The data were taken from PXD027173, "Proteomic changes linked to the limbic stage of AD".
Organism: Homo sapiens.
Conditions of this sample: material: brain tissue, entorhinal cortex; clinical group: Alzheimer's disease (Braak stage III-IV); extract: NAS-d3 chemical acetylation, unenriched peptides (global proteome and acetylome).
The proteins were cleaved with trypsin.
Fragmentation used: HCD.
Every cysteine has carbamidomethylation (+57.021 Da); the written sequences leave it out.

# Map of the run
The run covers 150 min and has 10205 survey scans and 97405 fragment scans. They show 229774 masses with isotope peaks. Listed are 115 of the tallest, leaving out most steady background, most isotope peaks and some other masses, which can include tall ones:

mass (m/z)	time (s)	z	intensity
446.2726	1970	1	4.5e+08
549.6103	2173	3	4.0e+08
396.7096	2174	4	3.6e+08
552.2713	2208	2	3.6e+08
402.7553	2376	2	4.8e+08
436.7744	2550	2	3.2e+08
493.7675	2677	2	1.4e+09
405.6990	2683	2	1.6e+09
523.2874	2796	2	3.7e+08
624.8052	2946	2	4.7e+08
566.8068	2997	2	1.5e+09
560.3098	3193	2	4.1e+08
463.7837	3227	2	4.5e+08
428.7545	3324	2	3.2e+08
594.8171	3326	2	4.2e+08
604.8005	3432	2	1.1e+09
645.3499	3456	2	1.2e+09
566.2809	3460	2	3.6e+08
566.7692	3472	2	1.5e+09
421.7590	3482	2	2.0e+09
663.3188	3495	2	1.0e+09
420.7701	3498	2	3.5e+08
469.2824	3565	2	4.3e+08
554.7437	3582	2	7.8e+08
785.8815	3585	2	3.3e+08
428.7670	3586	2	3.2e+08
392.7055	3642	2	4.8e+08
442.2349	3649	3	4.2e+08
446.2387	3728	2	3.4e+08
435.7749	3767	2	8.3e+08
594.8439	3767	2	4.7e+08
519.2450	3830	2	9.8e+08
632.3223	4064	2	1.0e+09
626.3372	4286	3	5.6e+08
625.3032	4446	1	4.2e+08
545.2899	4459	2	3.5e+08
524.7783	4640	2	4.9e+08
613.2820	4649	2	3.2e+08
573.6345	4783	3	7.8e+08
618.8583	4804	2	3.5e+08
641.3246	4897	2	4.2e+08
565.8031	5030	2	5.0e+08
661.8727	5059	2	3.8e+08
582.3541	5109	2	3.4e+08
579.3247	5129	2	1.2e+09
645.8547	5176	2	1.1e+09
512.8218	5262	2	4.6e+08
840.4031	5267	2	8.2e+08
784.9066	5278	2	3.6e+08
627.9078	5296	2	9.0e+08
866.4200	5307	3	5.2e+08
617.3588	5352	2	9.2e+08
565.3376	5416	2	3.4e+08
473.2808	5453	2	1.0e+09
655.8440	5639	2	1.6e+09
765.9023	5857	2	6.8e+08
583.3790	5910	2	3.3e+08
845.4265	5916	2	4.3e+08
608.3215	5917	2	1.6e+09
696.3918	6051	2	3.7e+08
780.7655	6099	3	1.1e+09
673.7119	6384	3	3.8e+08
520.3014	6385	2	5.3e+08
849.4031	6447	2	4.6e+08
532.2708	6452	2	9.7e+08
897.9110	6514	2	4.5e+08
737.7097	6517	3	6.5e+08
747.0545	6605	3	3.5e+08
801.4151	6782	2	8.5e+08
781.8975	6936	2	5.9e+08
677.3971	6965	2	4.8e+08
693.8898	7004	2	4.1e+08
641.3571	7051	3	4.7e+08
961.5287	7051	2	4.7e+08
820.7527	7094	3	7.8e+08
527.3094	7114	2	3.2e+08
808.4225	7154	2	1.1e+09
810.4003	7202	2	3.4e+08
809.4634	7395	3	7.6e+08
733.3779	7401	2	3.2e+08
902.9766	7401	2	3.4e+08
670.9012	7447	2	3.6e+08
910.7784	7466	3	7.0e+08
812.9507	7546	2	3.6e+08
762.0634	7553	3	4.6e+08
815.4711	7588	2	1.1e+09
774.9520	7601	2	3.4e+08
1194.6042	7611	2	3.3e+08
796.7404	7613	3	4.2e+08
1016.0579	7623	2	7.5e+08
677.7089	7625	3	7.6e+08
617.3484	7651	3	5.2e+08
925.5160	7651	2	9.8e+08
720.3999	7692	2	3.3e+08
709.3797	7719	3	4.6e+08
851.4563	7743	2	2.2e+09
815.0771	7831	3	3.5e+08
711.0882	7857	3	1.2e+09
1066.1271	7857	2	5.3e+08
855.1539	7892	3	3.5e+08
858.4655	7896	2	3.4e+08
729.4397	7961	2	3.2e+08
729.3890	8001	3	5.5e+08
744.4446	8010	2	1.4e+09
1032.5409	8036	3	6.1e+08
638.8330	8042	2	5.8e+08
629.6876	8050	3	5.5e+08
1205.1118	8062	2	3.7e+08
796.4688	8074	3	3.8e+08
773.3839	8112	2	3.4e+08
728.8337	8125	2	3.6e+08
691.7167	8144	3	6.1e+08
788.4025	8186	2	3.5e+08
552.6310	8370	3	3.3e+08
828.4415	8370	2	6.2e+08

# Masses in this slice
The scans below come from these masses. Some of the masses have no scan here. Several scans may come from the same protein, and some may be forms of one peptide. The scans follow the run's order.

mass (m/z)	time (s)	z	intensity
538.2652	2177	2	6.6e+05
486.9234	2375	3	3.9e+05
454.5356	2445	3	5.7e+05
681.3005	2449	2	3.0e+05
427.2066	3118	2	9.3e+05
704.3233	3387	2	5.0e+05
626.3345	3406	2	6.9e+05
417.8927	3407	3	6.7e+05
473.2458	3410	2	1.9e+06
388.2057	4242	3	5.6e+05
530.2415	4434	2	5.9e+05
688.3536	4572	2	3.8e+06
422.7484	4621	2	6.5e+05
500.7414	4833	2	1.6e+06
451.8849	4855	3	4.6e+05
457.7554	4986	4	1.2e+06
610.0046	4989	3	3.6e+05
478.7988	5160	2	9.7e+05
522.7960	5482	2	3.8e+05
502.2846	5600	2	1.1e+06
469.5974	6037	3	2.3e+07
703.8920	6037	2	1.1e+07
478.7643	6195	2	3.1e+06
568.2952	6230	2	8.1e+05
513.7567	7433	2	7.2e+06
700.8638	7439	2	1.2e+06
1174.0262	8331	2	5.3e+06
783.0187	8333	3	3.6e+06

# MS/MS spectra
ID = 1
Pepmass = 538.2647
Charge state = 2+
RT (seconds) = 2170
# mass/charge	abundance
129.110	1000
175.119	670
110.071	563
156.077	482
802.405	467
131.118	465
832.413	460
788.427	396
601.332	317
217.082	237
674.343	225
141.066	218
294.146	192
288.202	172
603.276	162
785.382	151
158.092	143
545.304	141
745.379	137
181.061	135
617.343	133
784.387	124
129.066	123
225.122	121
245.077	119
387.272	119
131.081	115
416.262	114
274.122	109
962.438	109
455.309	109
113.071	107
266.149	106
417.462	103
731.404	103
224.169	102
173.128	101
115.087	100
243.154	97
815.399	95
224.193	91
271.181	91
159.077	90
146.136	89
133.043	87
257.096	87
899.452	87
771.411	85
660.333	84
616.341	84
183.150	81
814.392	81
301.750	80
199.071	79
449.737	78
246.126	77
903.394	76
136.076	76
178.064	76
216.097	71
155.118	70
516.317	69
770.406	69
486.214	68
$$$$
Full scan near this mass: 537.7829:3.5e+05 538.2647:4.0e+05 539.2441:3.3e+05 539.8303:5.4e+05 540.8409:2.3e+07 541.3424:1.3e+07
Candidates:
  LCQEEQLR: almost certain
Fragment assignments: {"imm(C(cam))": 133.043, "y1-NH3": 158.092, "y1": 175.119, "a2": 246.126, "b2": 274.122, "y2": 288.202, "y3": 416.262, "y4": 545.304, "y5": 674.343, "y6-H2O": 784.387, "y6-NH3": 785.382, "y6": 802.405, "y7": 962.438}

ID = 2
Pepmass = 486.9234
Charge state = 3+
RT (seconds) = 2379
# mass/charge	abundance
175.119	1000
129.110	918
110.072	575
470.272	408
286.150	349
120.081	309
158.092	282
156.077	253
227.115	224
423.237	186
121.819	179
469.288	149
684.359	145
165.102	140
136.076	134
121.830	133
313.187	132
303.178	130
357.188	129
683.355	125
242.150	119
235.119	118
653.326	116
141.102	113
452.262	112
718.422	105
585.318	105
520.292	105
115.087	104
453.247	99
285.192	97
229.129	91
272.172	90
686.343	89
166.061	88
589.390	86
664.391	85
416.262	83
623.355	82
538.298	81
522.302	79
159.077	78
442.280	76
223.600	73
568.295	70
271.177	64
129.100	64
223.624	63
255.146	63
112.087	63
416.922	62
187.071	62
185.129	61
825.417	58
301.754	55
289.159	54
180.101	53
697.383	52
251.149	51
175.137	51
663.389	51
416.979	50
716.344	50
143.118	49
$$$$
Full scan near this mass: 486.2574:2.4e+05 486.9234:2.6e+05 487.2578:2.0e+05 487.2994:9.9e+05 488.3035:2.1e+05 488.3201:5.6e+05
Candidates: not identified

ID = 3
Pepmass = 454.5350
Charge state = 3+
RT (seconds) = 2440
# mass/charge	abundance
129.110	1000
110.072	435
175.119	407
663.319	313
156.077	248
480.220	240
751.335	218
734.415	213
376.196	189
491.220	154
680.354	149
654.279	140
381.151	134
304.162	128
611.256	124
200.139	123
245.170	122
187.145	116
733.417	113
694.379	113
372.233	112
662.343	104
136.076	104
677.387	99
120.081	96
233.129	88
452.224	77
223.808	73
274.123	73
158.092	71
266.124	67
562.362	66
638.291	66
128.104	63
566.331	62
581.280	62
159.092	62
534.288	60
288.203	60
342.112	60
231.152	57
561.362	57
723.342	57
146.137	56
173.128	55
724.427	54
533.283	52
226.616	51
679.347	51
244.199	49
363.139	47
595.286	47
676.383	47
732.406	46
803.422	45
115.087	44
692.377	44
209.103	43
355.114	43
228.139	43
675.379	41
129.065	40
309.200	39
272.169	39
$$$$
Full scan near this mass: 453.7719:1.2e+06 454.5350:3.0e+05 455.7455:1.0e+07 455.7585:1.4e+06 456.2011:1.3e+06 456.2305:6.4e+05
Candidates:
  HQDVMPYDSNR: almost certain
Fragment assignments: {"imm(H)": 110.072, "imm(Y)": 136.076, "y1-NH3": 158.092, "y1": 175.119, "b2": 266.124, "b3-H2O": 363.139, "y3": 376.196, "b3": 381.151, "a4": 452.224, "b4": 480.220, "y4": 491.220, "b5": 611.256, "y5": 654.279, "y6": 751.335}

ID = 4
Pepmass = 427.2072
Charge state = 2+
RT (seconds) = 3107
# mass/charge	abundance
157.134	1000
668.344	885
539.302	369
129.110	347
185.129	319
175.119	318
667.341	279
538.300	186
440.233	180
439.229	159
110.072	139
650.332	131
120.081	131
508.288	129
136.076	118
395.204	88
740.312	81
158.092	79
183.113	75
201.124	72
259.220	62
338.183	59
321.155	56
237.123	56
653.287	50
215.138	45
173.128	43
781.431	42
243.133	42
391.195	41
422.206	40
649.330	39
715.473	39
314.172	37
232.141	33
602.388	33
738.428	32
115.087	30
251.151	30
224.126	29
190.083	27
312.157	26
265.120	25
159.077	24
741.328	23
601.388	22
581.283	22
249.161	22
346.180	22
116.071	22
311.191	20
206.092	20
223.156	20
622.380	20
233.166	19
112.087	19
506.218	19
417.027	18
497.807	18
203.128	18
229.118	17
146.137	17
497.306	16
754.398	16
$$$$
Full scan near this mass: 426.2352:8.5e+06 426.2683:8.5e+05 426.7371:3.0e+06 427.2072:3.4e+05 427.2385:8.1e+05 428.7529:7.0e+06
Candidates:
  ISFDTDR: highly likely
Fragment assignments: {"imm(R-NH3)": 112.087, "imm(F)": 120.081, "y1-NH3": 158.092, "a2": 173.128, "y1": 175.119, "b2-H2O": 183.113, "b2": 201.124, "y3": 391.195, "y4": 506.218, "y5": 653.287, "y6": 740.312}

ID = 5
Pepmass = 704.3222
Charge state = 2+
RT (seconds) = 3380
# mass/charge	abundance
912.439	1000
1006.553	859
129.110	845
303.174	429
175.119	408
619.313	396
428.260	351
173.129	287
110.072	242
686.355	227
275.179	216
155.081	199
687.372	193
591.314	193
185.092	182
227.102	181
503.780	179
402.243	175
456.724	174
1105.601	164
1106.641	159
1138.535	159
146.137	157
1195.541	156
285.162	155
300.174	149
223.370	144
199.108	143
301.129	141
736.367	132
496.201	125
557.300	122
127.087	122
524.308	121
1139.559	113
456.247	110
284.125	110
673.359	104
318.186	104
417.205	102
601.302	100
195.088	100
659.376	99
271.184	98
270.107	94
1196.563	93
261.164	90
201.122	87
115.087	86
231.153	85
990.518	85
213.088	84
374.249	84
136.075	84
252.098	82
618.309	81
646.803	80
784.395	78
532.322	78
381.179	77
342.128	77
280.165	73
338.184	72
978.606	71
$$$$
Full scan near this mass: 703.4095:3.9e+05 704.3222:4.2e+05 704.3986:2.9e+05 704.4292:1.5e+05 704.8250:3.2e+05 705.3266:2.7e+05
Candidates:
  DPGPEPEEEPGVR: almost certain
Fragment assignments: {"y1": 175.119, "a2": 185.092, "b2": 213.088, "b3-H2O": 252.098, "b3": 270.107, "int GPE": 284.125, "y4": 428.260, "y8++": 456.724, "b5": 496.201, "y5": 557.300, "y12++": 646.803, "y6": 686.355, "y8": 912.439, "y10": 1138.535, "y11": 1195.541}

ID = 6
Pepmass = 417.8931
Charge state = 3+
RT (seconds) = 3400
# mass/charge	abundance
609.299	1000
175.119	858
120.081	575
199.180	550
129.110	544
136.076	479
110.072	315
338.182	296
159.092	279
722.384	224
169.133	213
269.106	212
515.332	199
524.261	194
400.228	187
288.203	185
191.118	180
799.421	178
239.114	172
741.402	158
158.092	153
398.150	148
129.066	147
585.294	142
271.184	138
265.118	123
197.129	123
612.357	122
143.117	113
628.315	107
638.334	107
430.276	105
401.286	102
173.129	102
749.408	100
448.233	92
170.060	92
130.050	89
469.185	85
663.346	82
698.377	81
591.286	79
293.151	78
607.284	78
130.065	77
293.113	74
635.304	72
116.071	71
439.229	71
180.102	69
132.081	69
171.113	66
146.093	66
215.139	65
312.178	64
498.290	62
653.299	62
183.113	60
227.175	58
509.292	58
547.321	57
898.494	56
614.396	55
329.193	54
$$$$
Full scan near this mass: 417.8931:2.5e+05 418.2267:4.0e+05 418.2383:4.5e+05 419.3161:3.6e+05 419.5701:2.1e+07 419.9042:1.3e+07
Candidates:
  AGQPVTLHLCR: almost certain
Fragment assignments: {"imm(H)": 110.072, "b2": 129.066, "y1-NH3": 158.092, "y1": 175.119, "b3-H2O": 239.114, "y4++": 293.151, "y3": 448.233, "int LHLC": 524.261, "y4": 585.294, "y5": 698.377, "y6": 799.421, "y7": 898.494}

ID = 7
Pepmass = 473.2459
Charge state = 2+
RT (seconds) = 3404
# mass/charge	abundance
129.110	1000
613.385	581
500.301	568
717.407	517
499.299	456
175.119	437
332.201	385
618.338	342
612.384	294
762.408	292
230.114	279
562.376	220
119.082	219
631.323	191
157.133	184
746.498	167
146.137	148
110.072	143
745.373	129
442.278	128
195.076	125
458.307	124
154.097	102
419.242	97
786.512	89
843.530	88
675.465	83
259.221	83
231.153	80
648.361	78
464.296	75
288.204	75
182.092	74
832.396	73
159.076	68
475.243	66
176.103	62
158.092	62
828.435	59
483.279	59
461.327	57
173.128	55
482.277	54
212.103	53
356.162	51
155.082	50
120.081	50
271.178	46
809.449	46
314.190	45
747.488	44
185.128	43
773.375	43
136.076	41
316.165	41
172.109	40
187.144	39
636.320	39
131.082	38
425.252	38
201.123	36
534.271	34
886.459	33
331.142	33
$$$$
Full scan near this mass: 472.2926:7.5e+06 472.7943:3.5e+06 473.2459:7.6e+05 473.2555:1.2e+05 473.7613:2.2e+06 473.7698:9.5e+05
Candidates:
  LSNPDLMR: highly likely
Fragment assignments: {"y1-NH3": 158.092, "a2": 173.128, "y1": 175.119, "b2": 201.123, "y5++": 316.165, "y3": 419.242, "y4": 534.271, "y5": 631.323, "y6": 745.373, "y7": 832.396}

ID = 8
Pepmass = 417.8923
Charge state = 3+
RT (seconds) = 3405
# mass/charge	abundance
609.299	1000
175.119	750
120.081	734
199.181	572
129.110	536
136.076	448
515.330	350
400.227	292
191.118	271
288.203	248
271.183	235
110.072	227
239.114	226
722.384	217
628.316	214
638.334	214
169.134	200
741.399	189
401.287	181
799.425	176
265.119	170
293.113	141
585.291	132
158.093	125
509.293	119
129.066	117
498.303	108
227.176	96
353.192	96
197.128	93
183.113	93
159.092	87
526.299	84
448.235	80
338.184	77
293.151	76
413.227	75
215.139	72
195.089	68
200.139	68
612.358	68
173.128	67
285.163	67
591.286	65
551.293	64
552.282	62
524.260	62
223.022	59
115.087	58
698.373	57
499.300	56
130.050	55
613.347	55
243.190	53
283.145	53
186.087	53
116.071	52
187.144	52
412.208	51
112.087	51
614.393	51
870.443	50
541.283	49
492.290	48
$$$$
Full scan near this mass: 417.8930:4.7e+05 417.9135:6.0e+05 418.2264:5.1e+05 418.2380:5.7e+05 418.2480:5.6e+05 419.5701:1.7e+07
The same precursor as scan 6 and at about the same time. The peaks in common include scan 6's b2, y1, y3, y4, y4++, y5 and y6.
Candidates:
  AGQPVTLHLCR: almost certain
Fragment assignments: {"imm(H)": 110.072, "imm(R-NH3)": 112.087, "b2": 129.066, "y1-NH3": 158.093, "y1": 175.119, "b3-H2O": 239.114, "y4++": 293.151, "y3": 448.235, "y4": 585.291, "y5": 698.373, "y6": 799.425}

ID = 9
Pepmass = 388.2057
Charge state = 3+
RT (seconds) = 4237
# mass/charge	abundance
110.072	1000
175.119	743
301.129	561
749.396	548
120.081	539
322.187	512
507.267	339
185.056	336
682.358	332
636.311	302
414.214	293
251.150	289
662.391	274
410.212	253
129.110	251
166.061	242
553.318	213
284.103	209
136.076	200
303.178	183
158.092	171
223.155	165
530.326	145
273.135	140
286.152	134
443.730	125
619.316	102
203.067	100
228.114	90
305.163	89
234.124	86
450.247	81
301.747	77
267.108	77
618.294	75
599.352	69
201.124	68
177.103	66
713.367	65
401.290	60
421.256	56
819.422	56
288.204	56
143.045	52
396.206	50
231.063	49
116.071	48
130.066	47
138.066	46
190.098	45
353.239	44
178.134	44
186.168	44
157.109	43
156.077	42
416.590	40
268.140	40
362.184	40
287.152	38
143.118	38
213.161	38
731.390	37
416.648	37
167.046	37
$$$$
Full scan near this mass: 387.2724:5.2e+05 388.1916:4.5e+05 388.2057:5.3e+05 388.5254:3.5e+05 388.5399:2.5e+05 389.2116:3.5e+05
Candidates:
  LYHLEGFQR: almost certain
Fragment assignments: {"imm(H)": 110.072, "imm(F)": 120.081, "imm(Y)": 136.076, "y1-H2O": 157.109, "y1-NH3": 158.092, "y1": 175.119, "int HL-CO": 223.155, "int HL": 251.150, "int YH-CO": 273.135, "y2-NH3": 286.152, "int YH": 301.129, "y2": 303.178, "b3-H2O": 396.206, "b3": 414.214, "y7++": 443.730, "y3": 450.247, "y4": 507.267, "y5-H2O": 618.294, "y5": 636.311, "b6": 713.367, "y6-H2O": 731.390, "y6": 749.396}

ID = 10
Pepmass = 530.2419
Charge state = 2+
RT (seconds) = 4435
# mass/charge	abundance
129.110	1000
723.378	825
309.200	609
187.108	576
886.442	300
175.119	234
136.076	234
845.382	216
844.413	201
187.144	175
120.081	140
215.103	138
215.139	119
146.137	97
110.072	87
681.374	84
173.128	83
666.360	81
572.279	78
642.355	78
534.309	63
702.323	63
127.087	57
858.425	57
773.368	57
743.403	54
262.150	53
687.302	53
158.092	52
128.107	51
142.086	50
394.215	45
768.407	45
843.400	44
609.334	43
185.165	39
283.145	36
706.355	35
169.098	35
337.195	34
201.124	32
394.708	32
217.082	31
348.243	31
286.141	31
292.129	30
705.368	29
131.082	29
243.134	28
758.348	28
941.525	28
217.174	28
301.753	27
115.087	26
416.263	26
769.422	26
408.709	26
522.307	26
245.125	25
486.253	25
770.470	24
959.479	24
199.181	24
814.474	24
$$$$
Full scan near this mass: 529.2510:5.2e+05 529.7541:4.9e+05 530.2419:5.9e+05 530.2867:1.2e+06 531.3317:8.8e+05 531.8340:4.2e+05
Candidates:
  DVSADFYSR: almost certain
Fragment assignments: {"imm(F)": 120.081, "imm(Y)": 136.076, "y1-NH3": 158.092, "y1": 175.119, "a2": 187.108, "b2": 215.103, "y2-NH3": 245.125, "y2": 262.150, "y4": 572.279, "y5": 687.302, "y6": 758.348, "y7": 845.382}

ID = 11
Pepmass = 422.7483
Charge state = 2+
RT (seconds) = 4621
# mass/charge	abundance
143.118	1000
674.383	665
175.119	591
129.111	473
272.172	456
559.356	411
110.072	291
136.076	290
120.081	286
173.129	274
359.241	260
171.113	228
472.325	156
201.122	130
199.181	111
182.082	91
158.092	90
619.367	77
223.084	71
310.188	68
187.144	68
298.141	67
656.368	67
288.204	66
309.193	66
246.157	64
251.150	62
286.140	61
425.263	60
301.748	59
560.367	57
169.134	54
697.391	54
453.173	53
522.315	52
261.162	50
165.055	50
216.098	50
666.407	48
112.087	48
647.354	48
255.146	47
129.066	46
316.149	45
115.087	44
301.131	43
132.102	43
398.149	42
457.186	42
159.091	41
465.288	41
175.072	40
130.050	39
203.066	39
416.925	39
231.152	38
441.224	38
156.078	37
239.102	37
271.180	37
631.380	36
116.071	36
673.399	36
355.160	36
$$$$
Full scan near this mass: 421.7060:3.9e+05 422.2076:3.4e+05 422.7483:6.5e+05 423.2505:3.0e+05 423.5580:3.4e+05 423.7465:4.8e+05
Candidates:
  GLDSIIAR: almost certain
Fragment assignments: {"imm(R-NH3)": 112.087, "a2": 143.118, "y1-NH3": 158.092, "b2": 171.113, "int SI-CO": 173.129, "int DS-CO": 175.072, "y1": 175.119, "int SI": 201.122, "int DS": 203.066, "y2": 246.157, "y5-H2O++": 271.180, "b3": 286.140, "int LDS-H2O": 298.141, "int LDS": 316.149, "b4-H2O": 355.160, "y3": 359.241, "y4": 472.325, "y5": 559.356, "y6-H2O": 656.368, "y6": 674.383}

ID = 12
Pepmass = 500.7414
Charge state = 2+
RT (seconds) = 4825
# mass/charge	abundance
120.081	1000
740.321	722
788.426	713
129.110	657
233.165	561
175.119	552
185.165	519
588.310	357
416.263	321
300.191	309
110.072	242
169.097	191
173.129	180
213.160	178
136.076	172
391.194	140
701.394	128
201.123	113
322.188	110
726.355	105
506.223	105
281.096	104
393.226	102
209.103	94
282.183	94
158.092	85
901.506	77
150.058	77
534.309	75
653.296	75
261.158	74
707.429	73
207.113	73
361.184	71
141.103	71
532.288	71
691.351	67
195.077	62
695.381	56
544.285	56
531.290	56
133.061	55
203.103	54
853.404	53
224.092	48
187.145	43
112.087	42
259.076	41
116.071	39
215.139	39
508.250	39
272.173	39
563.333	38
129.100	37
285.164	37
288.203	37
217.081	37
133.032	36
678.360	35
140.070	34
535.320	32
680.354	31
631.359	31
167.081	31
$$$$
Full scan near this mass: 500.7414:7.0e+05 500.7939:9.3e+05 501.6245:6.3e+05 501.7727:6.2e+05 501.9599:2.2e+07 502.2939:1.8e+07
Relative to scan 4, this peptide measures about 147.07 Da heavier. Shared peaks include scan 4's y1, y3, y4, y5 and y6.
Candidates:
  FISFDTDR: almost certain
Fragment assignments: {"imm(R-NH3)": 112.087, "imm(F)": 120.081, "y1-NH3": 158.092, "y1": 175.119, "a2": 233.165, "b2": 261.158, "y3": 391.194, "y4": 506.223, "y5": 653.296, "y6": 740.321, "y7": 853.404}

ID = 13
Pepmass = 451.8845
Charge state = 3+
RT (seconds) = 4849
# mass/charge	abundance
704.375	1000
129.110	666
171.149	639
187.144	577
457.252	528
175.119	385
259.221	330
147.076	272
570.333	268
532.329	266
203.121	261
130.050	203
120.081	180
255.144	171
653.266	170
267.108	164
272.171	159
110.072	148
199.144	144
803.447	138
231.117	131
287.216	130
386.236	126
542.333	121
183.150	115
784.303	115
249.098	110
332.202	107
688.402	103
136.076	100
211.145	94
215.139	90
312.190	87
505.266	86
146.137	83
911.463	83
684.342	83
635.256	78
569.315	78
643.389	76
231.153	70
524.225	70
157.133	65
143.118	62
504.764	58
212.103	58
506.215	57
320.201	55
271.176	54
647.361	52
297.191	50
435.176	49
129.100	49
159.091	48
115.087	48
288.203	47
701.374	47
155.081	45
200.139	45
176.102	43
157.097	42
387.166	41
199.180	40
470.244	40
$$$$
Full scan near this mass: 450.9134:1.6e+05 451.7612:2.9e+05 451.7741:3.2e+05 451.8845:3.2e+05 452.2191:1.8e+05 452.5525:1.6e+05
Candidates:
  EHWAEMLANPR: almost certain
Fragment assignments: {"imm(H)": 110.072, "imm(W)": 159.091, "y1": 175.119, "b2-H2O": 249.098, "y2-NH3": 255.144, "b2": 267.108, "y2": 272.171, "int WAE": 387.166, "b3-H2O": 435.176, "y4": 457.252, "b4-H2O": 506.215, "b4": 524.225, "y5": 570.333, "b5-H2O": 635.256, "b5": 653.266, "y6-NH3": 684.342, "y6": 701.374, "b6": 784.303}

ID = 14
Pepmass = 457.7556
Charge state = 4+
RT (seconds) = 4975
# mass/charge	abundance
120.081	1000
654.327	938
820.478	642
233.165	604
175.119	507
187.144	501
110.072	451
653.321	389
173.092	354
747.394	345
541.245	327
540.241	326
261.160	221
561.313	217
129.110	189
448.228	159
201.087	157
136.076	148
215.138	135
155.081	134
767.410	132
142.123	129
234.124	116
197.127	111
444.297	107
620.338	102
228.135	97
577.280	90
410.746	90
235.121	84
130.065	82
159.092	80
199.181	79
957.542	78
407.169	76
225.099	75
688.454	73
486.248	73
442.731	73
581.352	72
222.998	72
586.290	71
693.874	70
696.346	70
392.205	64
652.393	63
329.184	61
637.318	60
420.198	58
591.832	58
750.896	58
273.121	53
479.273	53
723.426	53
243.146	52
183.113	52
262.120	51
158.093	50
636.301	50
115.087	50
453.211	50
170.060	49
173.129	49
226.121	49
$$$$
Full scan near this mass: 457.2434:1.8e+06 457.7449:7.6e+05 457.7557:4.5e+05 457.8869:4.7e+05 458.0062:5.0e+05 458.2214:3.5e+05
Candidates:
  ITLNFGPQHPAAHGVLR: almost certain
Fragment assignments: {"imm(H)": 110.072, "imm(F)": 120.081, "y1-NH3": 158.093, "y1": 175.119, "a2": 187.144, "b2-H2O": 197.127, "b2": 215.138, "int TLN": 329.184, "y8++": 410.746, "int GPQH": 420.198, "y4": 444.297, "y9++": 479.273, "y5": 581.352, "y11++": 591.832, "y12++": 620.338, "y6": 652.393, "y13++": 693.874, "y7": 723.426, "y14++": 750.896, "y8": 820.478, "y9": 957.542}

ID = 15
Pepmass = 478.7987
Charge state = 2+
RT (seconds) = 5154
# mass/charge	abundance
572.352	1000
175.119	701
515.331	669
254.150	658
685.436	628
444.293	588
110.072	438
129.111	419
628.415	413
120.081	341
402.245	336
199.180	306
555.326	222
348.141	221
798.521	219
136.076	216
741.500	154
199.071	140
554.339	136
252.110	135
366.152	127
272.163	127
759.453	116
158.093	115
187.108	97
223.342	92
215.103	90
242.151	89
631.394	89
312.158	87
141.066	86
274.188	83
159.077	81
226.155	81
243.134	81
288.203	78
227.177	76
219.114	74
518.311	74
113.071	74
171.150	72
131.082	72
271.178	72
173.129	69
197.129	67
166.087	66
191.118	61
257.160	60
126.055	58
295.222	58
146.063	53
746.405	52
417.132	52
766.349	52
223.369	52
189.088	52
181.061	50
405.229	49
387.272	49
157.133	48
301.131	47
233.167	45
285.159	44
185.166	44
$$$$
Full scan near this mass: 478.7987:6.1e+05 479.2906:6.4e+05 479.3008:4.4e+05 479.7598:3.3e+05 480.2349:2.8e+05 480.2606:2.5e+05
Candidates:
  GTLIQGVLR: almost certain
Fragment assignments: {"a2": 131.082, "b2-H2O": 141.066, "y1-NH3": 158.093, "b2": 159.077, "y1": 175.119, "int LI-CO": 199.180, "int LI": 227.177, "int IQ": 242.151, "b3-H2O": 254.150, "y2-NH3": 271.178, "b3": 272.163, "y2": 288.203, "y3": 387.272, "y4": 444.293, "y5-NH3": 555.326, "y5": 572.352, "y6": 685.436, "y7": 798.521}

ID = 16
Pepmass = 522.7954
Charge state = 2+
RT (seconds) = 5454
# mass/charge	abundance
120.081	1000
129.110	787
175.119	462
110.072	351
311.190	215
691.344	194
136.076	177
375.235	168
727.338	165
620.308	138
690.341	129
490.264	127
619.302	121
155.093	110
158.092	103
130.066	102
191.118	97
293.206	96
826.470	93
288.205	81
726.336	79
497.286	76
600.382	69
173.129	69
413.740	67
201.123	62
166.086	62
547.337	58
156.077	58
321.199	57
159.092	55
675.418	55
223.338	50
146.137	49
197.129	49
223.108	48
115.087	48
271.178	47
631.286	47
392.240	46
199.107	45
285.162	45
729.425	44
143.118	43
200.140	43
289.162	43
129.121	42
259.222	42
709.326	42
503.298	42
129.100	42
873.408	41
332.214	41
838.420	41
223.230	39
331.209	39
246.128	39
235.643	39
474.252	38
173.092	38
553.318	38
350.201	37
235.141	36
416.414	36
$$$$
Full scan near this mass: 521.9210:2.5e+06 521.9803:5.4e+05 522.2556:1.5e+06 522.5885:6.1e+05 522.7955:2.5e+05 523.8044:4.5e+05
Candidates:
  AFPEQALLR: more likely than not
Fragment assignments: {"imm(F)": 120.081, "y1-NH3": 158.092, "y1": 175.119, "a2": 191.118, "y2-NH3": 271.178, "y2": 288.205, "y7++": 413.740, "y5": 600.382, "y6": 729.425, "y7": 826.470}

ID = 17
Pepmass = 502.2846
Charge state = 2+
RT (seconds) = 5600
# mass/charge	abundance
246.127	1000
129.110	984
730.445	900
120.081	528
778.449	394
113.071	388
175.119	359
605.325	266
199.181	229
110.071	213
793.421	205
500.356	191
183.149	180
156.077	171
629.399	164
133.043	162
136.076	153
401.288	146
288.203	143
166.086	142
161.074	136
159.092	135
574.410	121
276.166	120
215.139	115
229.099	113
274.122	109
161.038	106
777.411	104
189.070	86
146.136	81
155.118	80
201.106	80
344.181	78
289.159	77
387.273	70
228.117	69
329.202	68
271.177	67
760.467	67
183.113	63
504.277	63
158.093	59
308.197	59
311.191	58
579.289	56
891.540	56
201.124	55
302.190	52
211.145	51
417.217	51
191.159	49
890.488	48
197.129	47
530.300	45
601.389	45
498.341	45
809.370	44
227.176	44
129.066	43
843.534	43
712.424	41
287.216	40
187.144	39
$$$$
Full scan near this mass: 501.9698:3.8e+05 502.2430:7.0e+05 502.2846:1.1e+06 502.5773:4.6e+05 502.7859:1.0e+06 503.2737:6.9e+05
Candidates:
  CITELVLR: almost certain
Fragment assignments: {"a1": 133.043, "y1-NH3": 158.093, "y1": 175.119, "a2": 246.127, "y2-NH3": 271.177, "b2": 274.122, "y2": 288.203, "int ITE": 344.181, "y3": 387.273, "y4": 500.356, "y5": 629.399, "y6": 730.445, "y7": 843.534}

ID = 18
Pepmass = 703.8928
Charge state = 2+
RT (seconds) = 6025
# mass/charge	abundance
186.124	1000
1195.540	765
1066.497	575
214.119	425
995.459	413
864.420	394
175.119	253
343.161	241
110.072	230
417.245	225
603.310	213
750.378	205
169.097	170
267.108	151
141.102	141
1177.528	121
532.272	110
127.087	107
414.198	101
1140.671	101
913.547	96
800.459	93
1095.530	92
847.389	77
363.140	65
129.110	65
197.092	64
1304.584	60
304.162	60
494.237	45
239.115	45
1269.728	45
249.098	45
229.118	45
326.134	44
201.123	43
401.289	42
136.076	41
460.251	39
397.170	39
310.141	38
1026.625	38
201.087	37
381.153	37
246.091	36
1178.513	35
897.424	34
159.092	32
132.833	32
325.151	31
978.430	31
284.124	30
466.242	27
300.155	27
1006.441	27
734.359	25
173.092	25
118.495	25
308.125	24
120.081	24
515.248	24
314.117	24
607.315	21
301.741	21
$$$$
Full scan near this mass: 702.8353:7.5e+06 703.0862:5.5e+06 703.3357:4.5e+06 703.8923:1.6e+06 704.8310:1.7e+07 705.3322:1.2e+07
Candidates:
  HENIIGINDIIR: almost certain
Fragment assignments: {"imm(H)": 110.072, "y1": 175.119, "a2": 239.115, "b2-H2O": 249.098, "b2": 267.108, "b3-H2O": 363.140, "b3": 381.153, "y3": 401.289, "a4": 466.242, "b4": 494.237, "b5": 607.315, "y7": 800.459, "y8": 913.547, "y9": 1026.625, "y10": 1140.671, "y11": 1269.728}
Likely interfering peptide: NVEAMNFADIER/2 at m/z 704.83, with b2 214.119, y2 304.162, b3 343.161, b4 414.198, y3 417.245, y4 532.272, y5 603.310, y6 750.378, y7 864.420, y8 995.459, y9 1066.497, y10 1195.540

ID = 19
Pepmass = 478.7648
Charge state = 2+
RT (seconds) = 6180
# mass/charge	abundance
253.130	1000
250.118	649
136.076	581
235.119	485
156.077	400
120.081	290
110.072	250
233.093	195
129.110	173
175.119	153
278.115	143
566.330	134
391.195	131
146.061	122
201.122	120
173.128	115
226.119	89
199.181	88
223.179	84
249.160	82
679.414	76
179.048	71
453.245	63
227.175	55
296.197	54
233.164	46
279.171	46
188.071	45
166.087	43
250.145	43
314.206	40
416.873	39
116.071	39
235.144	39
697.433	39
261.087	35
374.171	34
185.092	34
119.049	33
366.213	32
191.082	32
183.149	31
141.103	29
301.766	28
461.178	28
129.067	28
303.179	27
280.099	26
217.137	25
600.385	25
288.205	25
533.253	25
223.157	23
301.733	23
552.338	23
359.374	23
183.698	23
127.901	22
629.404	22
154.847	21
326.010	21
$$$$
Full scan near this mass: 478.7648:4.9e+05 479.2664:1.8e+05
Candidates:
  NYLLSLPH: almost certain
Fragment assignments: {"imm(H)": 110.072, "imm(Y)": 136.076, "y1": 156.077, "int LS-CO": 173.128, "int LL-CO": 199.181, "int LS": 201.122, "int LL": 227.175, "y2-H2O": 235.119, "a2": 250.118, "y2": 253.130, "b2-NH3": 261.087, "b2": 278.115, "int LLS-H2O": 296.197, "int LLS": 314.206, "y3": 366.213, "b3-NH3": 374.171, "b3": 391.195, "y4": 453.245, "y5": 566.330, "y6": 679.414}

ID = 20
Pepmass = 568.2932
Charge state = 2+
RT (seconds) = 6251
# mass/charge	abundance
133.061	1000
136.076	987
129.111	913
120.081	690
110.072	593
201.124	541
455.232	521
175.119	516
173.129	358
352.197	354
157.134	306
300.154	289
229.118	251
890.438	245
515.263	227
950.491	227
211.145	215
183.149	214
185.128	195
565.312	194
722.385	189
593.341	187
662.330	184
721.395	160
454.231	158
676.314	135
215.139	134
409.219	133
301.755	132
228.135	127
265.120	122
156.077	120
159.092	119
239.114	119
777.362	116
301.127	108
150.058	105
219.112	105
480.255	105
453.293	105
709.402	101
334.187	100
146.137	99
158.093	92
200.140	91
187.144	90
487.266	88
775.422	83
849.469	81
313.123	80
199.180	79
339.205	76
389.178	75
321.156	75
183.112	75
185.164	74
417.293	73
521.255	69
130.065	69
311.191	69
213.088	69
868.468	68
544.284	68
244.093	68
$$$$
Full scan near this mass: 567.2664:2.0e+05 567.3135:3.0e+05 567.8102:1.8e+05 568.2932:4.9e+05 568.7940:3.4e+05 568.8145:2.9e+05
Candidates:
  ITHYFIDLN: almost certain
Fragment assignments: {"imm(H)": 110.072, "imm(F)": 120.081, "y1": 133.061, "imm(Y)": 136.076, "a2": 187.144, "b2": 215.139, "y2-H2O": 228.135, "y2-NH3": 229.118, "b3-H2O": 334.187, "b3": 352.197, "a4": 487.266, "b4": 515.263, "b5": 662.330, "b6": 775.422, "b7": 890.438}

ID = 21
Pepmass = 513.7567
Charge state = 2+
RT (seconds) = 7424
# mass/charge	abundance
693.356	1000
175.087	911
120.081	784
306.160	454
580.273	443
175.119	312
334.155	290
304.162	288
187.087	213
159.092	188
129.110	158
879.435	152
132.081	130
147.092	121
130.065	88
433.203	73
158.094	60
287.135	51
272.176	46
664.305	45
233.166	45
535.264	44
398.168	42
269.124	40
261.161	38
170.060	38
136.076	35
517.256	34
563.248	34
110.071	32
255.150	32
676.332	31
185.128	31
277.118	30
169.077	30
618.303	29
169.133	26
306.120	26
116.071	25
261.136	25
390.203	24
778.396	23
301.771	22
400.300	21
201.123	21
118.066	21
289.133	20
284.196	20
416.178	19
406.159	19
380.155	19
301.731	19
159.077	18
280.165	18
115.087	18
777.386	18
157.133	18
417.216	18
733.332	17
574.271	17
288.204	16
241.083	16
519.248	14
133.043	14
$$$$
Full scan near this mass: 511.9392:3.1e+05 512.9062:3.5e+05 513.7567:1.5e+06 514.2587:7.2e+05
Candidates:
  FWLFEER: almost certain
Fragment assignments: {"imm(F)": 120.081, "y1-NH3": 158.094, "imm(W)": 159.092, "y1": 175.119, "int LF-CO": 233.166, "int LF": 261.161, "int FE": 277.118, "y2-NH3": 287.135, "y2": 304.162, "a2": 306.160, "b2": 334.155, "int LFE": 390.203, "int FEE": 406.159, "y3-NH3": 416.178, "y3": 433.203, "int LFEE": 519.248, "y4-NH3": 563.248, "y4": 580.273, "y5-NH3": 676.332, "y5": 693.356, "y6": 879.435}

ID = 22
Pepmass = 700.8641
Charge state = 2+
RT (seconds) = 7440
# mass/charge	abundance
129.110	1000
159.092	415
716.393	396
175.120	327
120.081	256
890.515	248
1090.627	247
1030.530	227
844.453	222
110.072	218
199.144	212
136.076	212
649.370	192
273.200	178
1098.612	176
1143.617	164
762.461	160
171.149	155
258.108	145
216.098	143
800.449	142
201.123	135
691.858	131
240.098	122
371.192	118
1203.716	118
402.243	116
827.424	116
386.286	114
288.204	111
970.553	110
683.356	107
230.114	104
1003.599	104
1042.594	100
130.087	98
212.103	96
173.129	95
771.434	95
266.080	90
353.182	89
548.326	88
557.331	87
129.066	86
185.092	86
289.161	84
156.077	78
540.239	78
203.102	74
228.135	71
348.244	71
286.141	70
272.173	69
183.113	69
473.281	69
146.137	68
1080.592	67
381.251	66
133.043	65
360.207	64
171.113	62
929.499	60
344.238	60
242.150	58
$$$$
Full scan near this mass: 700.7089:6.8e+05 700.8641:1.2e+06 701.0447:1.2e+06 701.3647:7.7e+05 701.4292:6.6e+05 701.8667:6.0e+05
Candidates:
  QELWQGLEELR: almost certain
Fragment assignments: {"imm(W)": 159.092, "y1": 175.120, "a2": 230.114, "b2-H2O": 240.098, "b2": 258.108, "y2": 288.204, "b3-H2O": 353.182, "b3": 371.192, "parent-H2O++": 691.858, "y6": 716.393, "y7-NH3": 827.424, "y7": 844.453, "y8": 1030.530, "y9": 1143.617}

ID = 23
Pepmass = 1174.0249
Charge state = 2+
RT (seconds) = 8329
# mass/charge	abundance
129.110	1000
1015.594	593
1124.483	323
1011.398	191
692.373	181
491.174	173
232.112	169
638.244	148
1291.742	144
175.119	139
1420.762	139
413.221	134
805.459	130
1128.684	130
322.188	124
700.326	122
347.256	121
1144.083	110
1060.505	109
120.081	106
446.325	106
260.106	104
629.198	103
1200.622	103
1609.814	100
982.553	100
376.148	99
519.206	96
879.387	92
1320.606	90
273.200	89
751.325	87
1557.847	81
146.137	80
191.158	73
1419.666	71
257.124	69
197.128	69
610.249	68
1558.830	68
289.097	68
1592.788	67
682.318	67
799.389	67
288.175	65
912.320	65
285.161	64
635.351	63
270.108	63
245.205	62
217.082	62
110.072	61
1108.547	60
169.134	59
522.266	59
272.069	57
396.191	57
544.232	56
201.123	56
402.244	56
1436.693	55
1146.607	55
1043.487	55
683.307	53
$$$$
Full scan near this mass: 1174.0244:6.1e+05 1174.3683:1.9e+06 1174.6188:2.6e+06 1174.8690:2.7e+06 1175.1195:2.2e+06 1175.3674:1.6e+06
Candidates:
  DTAQQGVVNFPYDDFIQCVM: highly likely
Fragment assignments: {"imm(F)": 120.081, "b2": 217.082, "b3-H2O": 270.108, "y4-H2O": 519.206, "b5": 544.232, "b7-H2O": 682.318, "b7-NH3": 683.307, "b7": 700.326, "b8": 799.389, "b10-NH3": 1043.487, "b10": 1060.505, "b12": 1320.606}

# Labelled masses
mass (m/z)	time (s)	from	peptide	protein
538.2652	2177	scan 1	LCQEEQLR	PSD2
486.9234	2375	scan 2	unknown	-
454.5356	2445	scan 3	HQDVMPYDSNR	PTPN23
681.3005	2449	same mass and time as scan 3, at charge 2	HQDVMPYDSNR	PTPN23
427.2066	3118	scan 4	ISFDTDR	SRI
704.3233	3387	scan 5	DPGPEPEEEPGVR	PSD2
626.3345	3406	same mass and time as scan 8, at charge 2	AGQPVTLHLCR	BAIAP3
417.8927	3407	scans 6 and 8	AGQPVTLHLCR	BAIAP3
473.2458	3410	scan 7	LSNPDLMR	UBQLN1 (or a close relative)
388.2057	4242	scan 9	LYHLEGFQR	PSD2
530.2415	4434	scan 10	DVSADFYSR	BAIAP3
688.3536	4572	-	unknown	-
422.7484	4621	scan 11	GLDSIIAR	UBA3
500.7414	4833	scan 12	FISFDTDR	SRI
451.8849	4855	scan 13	EHWAEMLANPR	SYT3
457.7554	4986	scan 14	ITLNFGPQHPAAHGVLR	NDUFS2
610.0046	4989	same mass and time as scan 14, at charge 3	ITLNFGPQHPAAHGVLR	NDUFS2
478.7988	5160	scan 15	GTLIQGVLR	DIS3L2
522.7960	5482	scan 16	AFPEQALLR (uncertain)	DIS3L2, if the peptide is right
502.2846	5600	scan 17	CITELVLR	RAB35
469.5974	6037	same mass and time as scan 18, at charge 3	HENIIGINDIIR	MAPK1
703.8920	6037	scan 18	HENIIGINDIIR	MAPK1
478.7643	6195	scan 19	NYLLSLPH	MAPK1
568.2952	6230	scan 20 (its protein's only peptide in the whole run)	ITHYFIDLN	PHYHIPL (rests on one peptide)
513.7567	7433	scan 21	FWLFEER	NDUFS2
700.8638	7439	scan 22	QELWQGLEELR	PPP2R5B
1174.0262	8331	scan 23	DTAQQGVVNFPYDDFIQCVM	SRI
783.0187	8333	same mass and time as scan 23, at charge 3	DTAQQGVVNFPYDDFIQCVM	SRI

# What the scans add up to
- Scans 1, 5 and 9: 3 peptides of PH and SEC7 domain-containing protein 2 (PSD2, Q9BQI7). These scans cover residues 19-31, 321-329 and 654-661 of its 771 residues.
- Scans 4, 12 and 23: 3 peptides of Sorcin (SRI, P30626). These scans cover residues 109-116 and 177-196 of its 198 residues.
- Scans 6, 8 and 10: 2 peptides of BAI1-associated protein 3 (BAIAP3, O94812). These scans cover residues 938-946 and 1139-1149 of its 1187 residues.
- Scans 14 and 21: 2 peptides of NADH dehydrogenase [ubiquinone] iron-sulfur protein 2, mitochondrial (NDUFS2, O75306). These scans cover residues 80-96 and 201-207 of its 463 residues.
- Scans 18 and 19: 2 peptides of Mitogen-activated protein kinase 1 (MAPK1, P28482). These scans cover residues 80-91 and 262-269 of its 360 residues.